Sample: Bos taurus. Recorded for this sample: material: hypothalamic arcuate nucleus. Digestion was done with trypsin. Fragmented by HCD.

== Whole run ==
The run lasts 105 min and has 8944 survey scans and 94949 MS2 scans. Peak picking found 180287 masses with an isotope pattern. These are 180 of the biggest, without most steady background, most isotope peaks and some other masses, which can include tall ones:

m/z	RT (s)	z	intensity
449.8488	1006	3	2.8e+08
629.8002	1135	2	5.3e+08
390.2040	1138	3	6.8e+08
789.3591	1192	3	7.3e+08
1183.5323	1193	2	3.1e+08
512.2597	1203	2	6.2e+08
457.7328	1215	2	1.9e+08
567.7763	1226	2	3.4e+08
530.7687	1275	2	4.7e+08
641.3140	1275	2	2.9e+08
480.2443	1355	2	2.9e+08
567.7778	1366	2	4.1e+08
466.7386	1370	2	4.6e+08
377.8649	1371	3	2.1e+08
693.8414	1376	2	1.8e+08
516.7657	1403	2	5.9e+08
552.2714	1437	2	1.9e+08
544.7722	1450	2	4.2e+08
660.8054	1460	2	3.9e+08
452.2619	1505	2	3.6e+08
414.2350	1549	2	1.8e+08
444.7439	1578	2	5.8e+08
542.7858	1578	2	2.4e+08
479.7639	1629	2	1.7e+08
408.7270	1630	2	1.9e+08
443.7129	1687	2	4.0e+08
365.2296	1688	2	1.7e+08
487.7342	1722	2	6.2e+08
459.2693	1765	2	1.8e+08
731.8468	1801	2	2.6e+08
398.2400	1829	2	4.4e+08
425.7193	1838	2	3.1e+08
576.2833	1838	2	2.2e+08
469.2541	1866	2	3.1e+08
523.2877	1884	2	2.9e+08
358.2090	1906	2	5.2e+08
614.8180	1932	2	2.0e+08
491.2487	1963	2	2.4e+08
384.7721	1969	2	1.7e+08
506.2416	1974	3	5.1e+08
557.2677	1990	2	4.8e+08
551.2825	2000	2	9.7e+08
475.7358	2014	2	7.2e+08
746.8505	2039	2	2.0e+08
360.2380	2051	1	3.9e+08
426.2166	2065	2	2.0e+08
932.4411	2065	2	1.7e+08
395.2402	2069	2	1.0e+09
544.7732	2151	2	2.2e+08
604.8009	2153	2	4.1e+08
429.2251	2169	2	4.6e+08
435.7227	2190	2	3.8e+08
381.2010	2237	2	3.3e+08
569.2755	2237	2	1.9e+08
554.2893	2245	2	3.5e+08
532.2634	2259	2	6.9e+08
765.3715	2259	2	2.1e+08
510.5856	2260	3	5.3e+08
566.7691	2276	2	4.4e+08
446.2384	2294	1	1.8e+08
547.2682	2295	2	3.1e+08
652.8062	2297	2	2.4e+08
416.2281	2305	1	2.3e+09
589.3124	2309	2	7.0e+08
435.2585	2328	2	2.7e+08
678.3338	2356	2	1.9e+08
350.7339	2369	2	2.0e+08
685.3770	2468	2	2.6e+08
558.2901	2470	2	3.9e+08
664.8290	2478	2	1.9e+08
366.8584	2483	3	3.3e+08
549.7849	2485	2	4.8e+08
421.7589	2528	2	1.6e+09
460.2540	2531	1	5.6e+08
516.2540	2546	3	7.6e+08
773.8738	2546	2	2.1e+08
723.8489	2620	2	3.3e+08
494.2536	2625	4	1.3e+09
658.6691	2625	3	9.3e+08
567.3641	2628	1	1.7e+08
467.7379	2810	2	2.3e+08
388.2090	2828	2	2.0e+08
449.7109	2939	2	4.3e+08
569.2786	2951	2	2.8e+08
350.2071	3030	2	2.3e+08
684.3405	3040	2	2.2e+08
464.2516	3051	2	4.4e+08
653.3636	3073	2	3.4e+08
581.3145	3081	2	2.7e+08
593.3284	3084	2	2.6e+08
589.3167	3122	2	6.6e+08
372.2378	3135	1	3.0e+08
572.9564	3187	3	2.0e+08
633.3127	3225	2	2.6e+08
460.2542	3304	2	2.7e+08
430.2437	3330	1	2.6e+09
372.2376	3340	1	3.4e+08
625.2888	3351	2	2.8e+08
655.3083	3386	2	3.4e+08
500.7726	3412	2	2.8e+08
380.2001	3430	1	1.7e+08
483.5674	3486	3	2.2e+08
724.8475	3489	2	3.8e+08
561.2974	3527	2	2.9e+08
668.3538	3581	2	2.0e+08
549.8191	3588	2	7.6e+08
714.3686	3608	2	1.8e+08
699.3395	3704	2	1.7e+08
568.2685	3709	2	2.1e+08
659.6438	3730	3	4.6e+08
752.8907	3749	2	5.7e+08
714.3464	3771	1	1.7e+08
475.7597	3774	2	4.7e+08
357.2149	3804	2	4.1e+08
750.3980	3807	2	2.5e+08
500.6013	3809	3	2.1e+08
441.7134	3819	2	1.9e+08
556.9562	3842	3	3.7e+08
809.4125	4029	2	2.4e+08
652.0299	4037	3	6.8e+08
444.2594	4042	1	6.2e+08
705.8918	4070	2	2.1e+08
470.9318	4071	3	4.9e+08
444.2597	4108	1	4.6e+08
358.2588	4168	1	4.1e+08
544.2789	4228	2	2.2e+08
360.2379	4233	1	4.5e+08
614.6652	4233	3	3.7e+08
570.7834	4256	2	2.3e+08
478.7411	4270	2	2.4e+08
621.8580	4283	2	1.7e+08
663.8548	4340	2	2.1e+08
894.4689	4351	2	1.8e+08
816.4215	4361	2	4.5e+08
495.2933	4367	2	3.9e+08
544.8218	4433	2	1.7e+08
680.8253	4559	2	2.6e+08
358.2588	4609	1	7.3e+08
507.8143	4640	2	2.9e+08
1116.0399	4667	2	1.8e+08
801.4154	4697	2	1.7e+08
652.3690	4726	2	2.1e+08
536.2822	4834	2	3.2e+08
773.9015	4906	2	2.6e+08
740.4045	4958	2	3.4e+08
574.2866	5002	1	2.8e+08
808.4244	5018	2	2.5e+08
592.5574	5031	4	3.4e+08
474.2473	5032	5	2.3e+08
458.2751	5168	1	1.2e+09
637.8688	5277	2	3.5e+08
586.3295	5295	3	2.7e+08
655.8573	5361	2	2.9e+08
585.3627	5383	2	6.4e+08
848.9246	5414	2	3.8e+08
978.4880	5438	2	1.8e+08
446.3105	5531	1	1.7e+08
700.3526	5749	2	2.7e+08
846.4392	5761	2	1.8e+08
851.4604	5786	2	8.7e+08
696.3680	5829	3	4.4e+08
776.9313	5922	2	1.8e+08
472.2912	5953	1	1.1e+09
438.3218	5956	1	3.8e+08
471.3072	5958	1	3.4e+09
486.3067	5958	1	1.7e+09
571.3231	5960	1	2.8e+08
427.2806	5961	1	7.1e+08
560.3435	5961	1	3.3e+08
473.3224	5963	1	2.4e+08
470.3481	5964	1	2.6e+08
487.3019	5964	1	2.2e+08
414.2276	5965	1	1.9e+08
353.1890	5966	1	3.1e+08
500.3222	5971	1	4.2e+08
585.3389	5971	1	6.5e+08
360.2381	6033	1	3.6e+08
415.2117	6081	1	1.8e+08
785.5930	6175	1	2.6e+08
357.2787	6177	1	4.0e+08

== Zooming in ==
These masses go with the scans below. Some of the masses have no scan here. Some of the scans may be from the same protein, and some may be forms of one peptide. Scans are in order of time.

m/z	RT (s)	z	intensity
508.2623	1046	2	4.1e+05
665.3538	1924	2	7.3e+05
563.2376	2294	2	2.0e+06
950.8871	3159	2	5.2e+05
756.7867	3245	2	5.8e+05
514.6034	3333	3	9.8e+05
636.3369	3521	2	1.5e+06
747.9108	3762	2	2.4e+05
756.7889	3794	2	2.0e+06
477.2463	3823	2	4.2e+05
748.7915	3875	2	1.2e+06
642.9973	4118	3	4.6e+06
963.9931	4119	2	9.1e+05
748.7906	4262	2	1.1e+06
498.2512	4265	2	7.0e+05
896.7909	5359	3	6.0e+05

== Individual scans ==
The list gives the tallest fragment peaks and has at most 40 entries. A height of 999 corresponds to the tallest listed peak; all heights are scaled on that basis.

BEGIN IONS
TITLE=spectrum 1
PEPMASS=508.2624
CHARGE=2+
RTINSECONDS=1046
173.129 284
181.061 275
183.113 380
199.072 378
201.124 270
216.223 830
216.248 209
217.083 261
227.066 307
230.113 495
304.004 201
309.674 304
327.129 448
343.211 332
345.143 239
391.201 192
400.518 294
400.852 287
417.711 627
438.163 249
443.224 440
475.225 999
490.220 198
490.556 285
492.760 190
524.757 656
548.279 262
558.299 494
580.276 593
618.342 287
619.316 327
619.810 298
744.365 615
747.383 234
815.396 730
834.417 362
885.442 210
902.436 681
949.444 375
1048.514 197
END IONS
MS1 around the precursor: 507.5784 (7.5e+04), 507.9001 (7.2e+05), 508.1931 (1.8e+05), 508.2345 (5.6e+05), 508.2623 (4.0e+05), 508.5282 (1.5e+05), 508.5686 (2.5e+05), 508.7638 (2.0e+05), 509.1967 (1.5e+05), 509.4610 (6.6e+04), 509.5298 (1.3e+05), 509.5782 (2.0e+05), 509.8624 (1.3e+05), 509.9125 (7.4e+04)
Hits:
- ISAGESQPAR (confident)
Peak annotations: 815.40 -> y8 | 902.44 -> y9 | 744.37 -> y7 | 558.30 -> y5 | 327.13 -> int ESQ-H2O | 183.11 -> b2-H2O | 343.21 -> y3 | 173.13 -> a2 | 201.12 -> b2 | 345.14 -> int ESQ
Probably co-isolated: EDTQVDSEARPM(ox)K (3+), giving 391.20 -> y3 | 618.34 -> y5 | 747.38 -> y6 | 834.42 -> y7 | 949.44 -> y8 | 1048.51 -> y9

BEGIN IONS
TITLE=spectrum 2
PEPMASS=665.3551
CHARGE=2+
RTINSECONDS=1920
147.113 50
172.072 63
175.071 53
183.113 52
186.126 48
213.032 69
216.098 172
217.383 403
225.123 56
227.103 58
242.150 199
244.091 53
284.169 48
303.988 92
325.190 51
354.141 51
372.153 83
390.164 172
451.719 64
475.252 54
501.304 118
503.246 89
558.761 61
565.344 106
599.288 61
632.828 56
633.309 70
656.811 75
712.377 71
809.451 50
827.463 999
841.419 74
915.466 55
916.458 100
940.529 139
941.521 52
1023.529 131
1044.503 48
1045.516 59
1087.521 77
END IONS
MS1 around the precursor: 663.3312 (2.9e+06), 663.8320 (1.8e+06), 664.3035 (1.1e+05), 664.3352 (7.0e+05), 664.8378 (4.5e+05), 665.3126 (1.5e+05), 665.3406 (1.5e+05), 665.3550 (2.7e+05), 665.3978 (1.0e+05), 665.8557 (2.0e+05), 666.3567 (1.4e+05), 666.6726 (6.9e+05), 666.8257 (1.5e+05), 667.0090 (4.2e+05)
Hits:
- SSSQIPTQPSVAK (probable)
Peak annotations: 827.46 -> y8 | 390.16 -> b4 | 216.10 -> int SQ | 501.30 -> y5 | 503.25 -> b5 | 372.15 -> b4-H2O | 475.25 -> a5 | 244.09 -> b3-H2O | 175.07 -> b2 | 147.11 -> y1 | 809.45 -> y8-H2O
Probably co-isolated: LQM(ox)VEM(ox)PLAHK (2+), giving 242.15 -> b2 | 565.34 -> y5 | 712.38 -> y6 | 841.42 -> y7 | 1087.52 -> y9

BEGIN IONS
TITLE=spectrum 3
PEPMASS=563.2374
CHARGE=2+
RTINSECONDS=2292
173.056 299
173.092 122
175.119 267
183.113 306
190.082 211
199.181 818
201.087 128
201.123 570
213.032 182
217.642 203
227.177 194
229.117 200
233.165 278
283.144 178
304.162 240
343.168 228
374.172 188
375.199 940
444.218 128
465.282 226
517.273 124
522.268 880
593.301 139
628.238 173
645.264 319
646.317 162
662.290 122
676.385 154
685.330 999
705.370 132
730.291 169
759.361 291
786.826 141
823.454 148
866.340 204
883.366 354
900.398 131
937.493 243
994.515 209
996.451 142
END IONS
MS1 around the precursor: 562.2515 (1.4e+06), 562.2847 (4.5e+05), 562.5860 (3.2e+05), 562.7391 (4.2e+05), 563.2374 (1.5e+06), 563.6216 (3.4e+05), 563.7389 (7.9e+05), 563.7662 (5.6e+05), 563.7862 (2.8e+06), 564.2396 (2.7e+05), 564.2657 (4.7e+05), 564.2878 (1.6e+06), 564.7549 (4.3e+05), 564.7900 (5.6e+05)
Hits: no peptide assigned

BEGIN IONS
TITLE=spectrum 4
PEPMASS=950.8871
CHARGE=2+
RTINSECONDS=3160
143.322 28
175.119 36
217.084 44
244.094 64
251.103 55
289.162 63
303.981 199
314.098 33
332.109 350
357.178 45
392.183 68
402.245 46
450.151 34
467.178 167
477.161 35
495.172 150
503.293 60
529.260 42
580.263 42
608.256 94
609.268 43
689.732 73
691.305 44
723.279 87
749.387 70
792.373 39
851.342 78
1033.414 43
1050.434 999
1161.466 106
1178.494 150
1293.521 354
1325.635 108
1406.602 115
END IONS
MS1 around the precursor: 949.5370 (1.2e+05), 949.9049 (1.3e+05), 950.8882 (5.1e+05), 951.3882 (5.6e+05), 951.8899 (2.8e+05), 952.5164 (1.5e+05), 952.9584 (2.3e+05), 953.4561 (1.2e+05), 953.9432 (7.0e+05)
Hits: none found

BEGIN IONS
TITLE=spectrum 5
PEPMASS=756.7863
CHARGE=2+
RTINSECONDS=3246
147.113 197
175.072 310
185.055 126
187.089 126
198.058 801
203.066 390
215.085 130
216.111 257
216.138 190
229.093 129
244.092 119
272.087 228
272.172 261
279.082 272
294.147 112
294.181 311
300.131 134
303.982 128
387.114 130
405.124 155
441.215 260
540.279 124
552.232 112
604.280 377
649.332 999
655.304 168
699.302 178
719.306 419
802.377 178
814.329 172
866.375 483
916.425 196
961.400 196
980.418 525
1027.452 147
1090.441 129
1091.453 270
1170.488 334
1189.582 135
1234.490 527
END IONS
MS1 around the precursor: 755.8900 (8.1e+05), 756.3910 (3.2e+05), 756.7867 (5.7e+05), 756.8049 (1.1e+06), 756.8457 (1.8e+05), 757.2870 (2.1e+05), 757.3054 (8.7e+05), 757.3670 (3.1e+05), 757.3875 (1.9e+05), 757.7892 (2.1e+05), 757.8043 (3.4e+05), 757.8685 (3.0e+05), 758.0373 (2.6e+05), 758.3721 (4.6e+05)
Hits:
- MM(ox)GSEFDFEEM(ox)K (possible)
- M(ox)MGSEFDFEEM(ox)K (possible)
The peaks do not settle the modification site.
Peak annotations, taking the likeliest candidate: 1234.49 -> y10 | 1170.49 -> y10-CH4SO | 279.08 -> b2 | 147.11 -> y1 | 961.40 -> y7 | 699.30 -> y5 | 814.33 -> y6 | 405.12 -> b4-H2O | 215.09 -> b2-CH4SO | 1090.44 -> y8 | 552.23 -> y4 | 294.15 -> y2

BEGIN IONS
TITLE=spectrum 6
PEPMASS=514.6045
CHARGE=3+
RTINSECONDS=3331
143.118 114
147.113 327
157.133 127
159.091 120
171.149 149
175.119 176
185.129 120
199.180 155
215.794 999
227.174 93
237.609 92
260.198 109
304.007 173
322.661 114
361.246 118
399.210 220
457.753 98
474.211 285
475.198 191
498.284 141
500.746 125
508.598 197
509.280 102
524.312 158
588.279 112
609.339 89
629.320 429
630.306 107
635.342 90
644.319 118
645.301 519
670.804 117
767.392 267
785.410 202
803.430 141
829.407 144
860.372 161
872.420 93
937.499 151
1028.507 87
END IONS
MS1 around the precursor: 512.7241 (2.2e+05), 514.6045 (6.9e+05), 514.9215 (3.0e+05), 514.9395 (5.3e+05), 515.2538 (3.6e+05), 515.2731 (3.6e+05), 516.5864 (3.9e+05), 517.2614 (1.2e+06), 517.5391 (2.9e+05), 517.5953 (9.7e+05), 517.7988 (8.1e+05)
Hits:
- QPEHLGLDQYTIK (confident)
Peak annotations: 645.30 -> b6-NH3 | 147.11 -> y1 | 474.21 -> b4-H2O | 767.39 -> y6 | 508.60 -> precursor-H2O^3 | 475.20 -> b4-NH3 | 524.31 -> y4 | 937.50 -> y8 | 500.75 -> b9-H2O^2 | 644.32 -> b6-H2O | 361.25 -> y3 | 322.66 -> b6-H2O^2 | 588.28 -> b5-NH3 | 260.20 -> y2 | 872.42 -> b8-H2O | 237.61 -> b4-H2O^2 | 635.34 -> y5-NH3

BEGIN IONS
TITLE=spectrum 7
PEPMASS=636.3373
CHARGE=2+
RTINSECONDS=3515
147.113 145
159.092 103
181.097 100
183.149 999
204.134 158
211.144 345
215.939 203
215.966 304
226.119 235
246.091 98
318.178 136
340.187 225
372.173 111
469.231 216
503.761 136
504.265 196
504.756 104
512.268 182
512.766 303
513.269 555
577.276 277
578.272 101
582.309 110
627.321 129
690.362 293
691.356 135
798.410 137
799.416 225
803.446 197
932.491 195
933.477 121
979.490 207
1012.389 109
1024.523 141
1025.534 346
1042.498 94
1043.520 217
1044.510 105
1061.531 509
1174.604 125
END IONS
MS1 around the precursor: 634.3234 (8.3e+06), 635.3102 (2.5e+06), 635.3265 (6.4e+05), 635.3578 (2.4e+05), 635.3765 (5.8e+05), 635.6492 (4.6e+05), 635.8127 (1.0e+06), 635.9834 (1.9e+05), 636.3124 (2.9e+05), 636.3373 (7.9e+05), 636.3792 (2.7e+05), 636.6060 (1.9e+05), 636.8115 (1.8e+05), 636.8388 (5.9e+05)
Hits:
- PIEEIIMQNGK (confident)
Peak annotations: 183.15 -> a2 | 1061.53 -> y9 | 211.14 -> b2 | 690.36 -> y6 | 577.28 -> y5 | 340.19 -> b3 | 1043.52 -> y9-H2O | 469.23 -> b4 | 803.45 -> y7 | 932.49 -> y8 | 204.13 -> y2 | 147.11 -> y1 | 318.18 -> y3 | 1174.60 -> y10 | 582.31 -> b5 | 1044.51 -> y9-NH3

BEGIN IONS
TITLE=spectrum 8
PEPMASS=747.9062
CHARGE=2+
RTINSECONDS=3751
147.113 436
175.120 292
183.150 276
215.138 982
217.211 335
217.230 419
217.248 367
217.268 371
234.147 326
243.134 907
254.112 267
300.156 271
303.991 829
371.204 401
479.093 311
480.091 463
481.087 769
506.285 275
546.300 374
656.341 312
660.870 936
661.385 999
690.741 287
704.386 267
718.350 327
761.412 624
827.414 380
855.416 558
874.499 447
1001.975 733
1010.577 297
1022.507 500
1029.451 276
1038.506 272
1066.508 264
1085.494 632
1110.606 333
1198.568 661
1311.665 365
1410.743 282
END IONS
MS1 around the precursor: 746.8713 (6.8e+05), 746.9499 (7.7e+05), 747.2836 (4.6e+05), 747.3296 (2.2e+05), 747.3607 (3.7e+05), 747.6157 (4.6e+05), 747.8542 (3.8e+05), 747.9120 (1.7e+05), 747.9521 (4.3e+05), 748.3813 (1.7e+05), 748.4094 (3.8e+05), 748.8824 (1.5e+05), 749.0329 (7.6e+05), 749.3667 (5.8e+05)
Hits:
- SSPLTQFHLLHSK (confident)
Peak annotations: 660.87 -> y11^2 | 147.11 -> y1 | 371.20 -> y3 | 1110.61 -> y9 | 234.15 -> y2 | 254.11 -> b3-H2O | 704.39 -> y12^2

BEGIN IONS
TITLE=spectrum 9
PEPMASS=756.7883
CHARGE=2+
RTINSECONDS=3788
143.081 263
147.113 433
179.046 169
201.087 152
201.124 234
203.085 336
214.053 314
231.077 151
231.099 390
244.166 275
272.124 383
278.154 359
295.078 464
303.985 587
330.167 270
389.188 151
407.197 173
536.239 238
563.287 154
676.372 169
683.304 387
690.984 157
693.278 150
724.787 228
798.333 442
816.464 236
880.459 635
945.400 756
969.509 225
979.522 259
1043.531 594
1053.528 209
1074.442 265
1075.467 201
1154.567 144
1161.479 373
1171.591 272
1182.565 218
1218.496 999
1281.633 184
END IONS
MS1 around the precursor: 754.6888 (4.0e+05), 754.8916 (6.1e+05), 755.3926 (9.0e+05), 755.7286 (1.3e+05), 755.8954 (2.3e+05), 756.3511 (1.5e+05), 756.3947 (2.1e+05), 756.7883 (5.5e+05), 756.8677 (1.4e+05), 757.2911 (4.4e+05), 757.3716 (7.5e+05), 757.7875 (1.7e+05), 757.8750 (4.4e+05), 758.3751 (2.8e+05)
Hits:
- M(ox)M(ox)GSEFDFEEMK (confident)
Peak annotations: 1218.50 -> y10 | 945.40 -> y7 | 295.08 -> b2 | 798.33 -> y6 | 147.11 -> y1 | 683.30 -> y5 | 1161.48 -> y9 | 278.15 -> y2 | 1074.44 -> y8 | 536.24 -> y4 | 724.79 -> precursor-CH4SO^2 | 407.20 -> y3 | 389.19 -> y3-H2O

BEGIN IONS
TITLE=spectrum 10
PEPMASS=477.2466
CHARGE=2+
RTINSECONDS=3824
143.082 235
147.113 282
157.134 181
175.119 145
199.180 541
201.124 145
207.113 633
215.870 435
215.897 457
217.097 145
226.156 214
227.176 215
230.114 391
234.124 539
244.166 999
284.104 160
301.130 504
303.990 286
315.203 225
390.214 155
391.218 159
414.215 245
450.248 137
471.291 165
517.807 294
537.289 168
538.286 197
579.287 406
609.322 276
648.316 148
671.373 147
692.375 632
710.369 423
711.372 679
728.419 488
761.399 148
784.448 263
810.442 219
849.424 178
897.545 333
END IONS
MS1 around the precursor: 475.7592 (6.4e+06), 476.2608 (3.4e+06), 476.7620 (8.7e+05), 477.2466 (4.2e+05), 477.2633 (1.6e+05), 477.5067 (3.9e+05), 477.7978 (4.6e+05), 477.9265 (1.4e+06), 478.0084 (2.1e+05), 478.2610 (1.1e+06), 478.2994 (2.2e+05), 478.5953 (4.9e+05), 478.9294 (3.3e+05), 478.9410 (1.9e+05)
Hits:
- NFLEFQR (probable)
Peak annotations: 692.38 -> y5 | 234.12 -> a2 | 579.29 -> y4 | 175.12 -> y1 | 450.25 -> y3
Probably co-isolated: AYYHLLEQVAPK (3+), giving 147.11 -> y1 | 244.17 -> y2 | 315.20 -> y3 | 648.32 -> b5 | 671.37 -> y6 | 761.40 -> b6 | 897.55 -> y8

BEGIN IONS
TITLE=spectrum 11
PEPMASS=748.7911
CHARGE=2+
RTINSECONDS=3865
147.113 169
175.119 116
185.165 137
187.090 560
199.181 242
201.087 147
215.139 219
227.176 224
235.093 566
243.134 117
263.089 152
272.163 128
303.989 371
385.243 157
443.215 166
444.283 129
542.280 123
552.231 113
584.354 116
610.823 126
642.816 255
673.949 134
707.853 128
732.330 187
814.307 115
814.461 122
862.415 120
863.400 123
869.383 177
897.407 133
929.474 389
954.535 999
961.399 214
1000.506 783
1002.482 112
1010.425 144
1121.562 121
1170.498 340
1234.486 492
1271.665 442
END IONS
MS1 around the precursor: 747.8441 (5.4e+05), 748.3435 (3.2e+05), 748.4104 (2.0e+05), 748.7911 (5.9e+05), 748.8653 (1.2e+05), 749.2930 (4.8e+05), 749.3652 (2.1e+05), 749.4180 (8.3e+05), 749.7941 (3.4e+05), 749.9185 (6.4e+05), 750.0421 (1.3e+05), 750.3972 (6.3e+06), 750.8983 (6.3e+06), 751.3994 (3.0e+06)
Hits:
- MMGSEFDFEEM(ox)K (probable)
Peak annotations: 235.09 -> a2 | 1234.49 -> y10 | 1170.50 -> y10-CH4SO | 961.40 -> y7 | 147.11 -> y1 | 263.09 -> b2 | 552.23 -> y4
Probably co-isolated: ILTGIADTEAVAAPR (2+), giving 175.12 -> y1 | 227.18 -> b2 | 385.24 -> b4 | 584.35 -> y6 | 929.47 -> y9 | 1000.51 -> y10 | 1271.67 -> y13

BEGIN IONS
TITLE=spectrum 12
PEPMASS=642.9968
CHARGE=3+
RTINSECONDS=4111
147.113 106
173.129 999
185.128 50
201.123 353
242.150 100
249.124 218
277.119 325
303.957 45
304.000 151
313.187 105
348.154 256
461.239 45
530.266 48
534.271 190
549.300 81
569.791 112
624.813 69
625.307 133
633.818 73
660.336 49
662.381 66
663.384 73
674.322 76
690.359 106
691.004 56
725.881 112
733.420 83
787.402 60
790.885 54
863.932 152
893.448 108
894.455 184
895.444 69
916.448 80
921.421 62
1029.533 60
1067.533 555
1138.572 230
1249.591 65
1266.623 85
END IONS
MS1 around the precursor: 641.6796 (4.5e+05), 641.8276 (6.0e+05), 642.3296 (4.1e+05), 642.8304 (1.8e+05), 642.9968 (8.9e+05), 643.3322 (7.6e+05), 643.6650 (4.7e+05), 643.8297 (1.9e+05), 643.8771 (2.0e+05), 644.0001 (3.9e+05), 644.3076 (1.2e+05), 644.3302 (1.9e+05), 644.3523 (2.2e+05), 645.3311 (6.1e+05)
Hits:
- TVFEALQAPAC(cam)HENLVK (probable)
Peak annotations: 173.13 -> a2 | 1067.53 -> y9 | 201.12 -> b2 | 348.15 -> int FEA | 1138.57 -> y10 | 534.27 -> y9^2 | 863.93 -> y15^2 | 625.31 -> y11-NH3^2 | 725.88 -> y13^2 | 569.79 -> y10^2 | 147.11 -> y1 | 690.36 -> y12^2 | 313.19 -> int ALQ | 242.15 -> int LQ | 1266.62 -> y11 | 633.82 -> y11^2 | 624.81 -> y11-H2O^2 | 1249.59 -> y11-NH3 | 185.13 -> int AL | 530.27 -> b5-H2O | 461.24 -> int FEAL
Probably co-isolated: EFIC(cam)ALSVTSR (2+), giving 277.12 -> b2 | 549.30 -> y5 | 662.38 -> y6 | 733.42 -> y7 | 893.45 -> y8

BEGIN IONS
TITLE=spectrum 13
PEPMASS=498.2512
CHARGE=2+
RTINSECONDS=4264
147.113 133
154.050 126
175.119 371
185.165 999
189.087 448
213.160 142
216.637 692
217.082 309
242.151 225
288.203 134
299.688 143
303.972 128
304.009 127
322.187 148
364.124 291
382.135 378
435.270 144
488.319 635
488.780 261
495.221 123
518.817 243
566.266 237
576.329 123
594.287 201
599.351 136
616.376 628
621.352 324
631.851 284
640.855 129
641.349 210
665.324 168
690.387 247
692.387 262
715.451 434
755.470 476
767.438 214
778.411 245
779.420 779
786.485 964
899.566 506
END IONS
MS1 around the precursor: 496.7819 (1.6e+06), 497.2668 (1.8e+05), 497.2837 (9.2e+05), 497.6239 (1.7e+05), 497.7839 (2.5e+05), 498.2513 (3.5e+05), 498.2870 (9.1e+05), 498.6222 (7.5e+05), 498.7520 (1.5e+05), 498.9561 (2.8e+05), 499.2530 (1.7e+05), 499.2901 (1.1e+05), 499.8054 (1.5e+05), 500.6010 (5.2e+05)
Hits:
- SESAWLFR (confident)
Peak annotations: 779.42 -> y6 | 189.09 -> a2 | 175.12 -> y1 | 621.35 -> y4 | 217.08 -> b2 | 692.39 -> y5 | 322.19 -> y2 | 435.27 -> y3

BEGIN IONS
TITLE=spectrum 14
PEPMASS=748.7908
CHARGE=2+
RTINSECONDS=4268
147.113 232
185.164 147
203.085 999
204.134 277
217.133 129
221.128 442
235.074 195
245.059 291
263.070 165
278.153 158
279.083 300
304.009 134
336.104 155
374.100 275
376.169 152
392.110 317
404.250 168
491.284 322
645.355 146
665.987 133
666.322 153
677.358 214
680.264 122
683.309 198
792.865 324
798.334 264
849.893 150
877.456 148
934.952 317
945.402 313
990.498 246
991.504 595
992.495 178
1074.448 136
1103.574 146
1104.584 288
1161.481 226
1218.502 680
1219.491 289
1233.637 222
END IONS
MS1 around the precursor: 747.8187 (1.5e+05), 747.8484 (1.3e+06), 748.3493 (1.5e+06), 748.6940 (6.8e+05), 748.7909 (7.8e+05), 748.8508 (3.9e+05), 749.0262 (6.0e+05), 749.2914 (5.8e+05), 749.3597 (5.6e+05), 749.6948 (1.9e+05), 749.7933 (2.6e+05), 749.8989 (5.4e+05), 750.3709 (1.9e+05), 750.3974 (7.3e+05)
Relative to scan 9, this peptide measures about 16.00 Da lighter. Recurring here: that scan's y1, y2, y5, y6, y7, y8, y9 and y10. Shifted by that mass: scan 9's b2 to 279.08.
Hits:
- M(ox)MGSEFDFEEMK (possible)
- MM(ox)GSEFDFEEMK (possible)
The peaks do not settle the modification site.
Peak annotations, taking the likeliest candidate: 1218.50 -> y10 | 945.40 -> y7 | 279.08 -> b2 | 798.33 -> y6 | 147.11 -> y1 | 1161.48 -> y9 | 683.31 -> y5 | 278.15 -> y2 | 336.10 -> b3 | 1074.45 -> y8

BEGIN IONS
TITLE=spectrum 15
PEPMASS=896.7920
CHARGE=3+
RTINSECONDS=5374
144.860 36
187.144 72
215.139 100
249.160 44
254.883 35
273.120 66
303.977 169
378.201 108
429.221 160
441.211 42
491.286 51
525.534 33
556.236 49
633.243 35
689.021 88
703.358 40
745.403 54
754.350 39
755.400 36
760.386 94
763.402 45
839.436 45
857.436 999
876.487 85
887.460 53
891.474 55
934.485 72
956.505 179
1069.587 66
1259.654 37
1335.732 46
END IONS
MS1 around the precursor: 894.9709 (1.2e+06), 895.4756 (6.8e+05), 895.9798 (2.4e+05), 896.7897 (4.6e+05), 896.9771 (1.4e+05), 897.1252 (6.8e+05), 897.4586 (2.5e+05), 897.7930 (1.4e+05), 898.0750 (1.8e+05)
Hits:
- TIYISGQLGMDPASGQLVPGGVAEEAK (probable)
Peak annotations: 857.44 -> y9 | 956.51 -> y10 | 429.22 -> y9^2 | 378.20 -> b3 | 215.14 -> b2 | 760.39 -> y8 | 876.49 -> b8 | 187.14 -> a2 | 273.12 -> int SGQ | 1069.59 -> y11 | 491.29 -> b4 | 763.40 -> b7 | 441.21 -> int PASGQ | 703.36 -> y7 | 755.40 -> y16^2

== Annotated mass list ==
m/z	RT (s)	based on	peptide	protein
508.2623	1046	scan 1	ISAGESQPAR	PRRC2C
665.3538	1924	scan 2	SSSQIPTQPSVAK	PRRC2C
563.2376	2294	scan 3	not assigned	-
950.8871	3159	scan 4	not assigned	-
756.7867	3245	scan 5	MM(ox)GSEFDFEEM(ox)K (site uncertain)	GDI2
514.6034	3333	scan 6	QPEHLGLDQYTIK	MICU1
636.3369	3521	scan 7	PIEEIIMQNGK	GDI2
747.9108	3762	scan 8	SSPLTQFHLLHSK	AP2A2
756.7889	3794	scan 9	M(ox)M(ox)GSEFDFEEMK	GDI2
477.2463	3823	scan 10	NFLEFQR	MICU1
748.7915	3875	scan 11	MMGSEFDFEEM(ox)K	GDI2
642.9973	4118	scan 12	TVFEALQAPAC(cam)HENLVK	AP2A2
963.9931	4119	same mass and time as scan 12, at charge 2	TVFEALQAPAC(cam)HENLVK	AP2A2
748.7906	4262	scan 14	M(ox)MGSEFDFEEMK (site uncertain)	GDI2
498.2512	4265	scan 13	SESAWLFR	SLC9A9
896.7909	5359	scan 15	TIYISGQLGMDPASGQLVPGGVAEEAK	RIDA

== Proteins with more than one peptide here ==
- Scans 1 and 2: 2 peptides of Proline rich coiled-coil 2C (PRRC2C, G3X6B2). These scans cover residues 376-388 and 918-927 of its 2878 residues.
- Scans 5, 7, 9, 11 and 14: 2 peptides of Rab GDP dissociation inhibitor beta (GDI2, P50397). These scans cover residues 254-264 and 424-435 of its 445 residues.
- Scans 6 and 10: 2 peptides of Calcium uptake protein 1, mitochondrial (MICU1, Q0IIL1). These scans cover residues 164-176 and 297-303 of its 478 residues.
- Scans 8 and 12: 2 peptides of AP-2 complex subunit alpha-2 (AP2A2, Q0VCK5). These scans cover residues 482-498 and 517-529 of its 938 residues.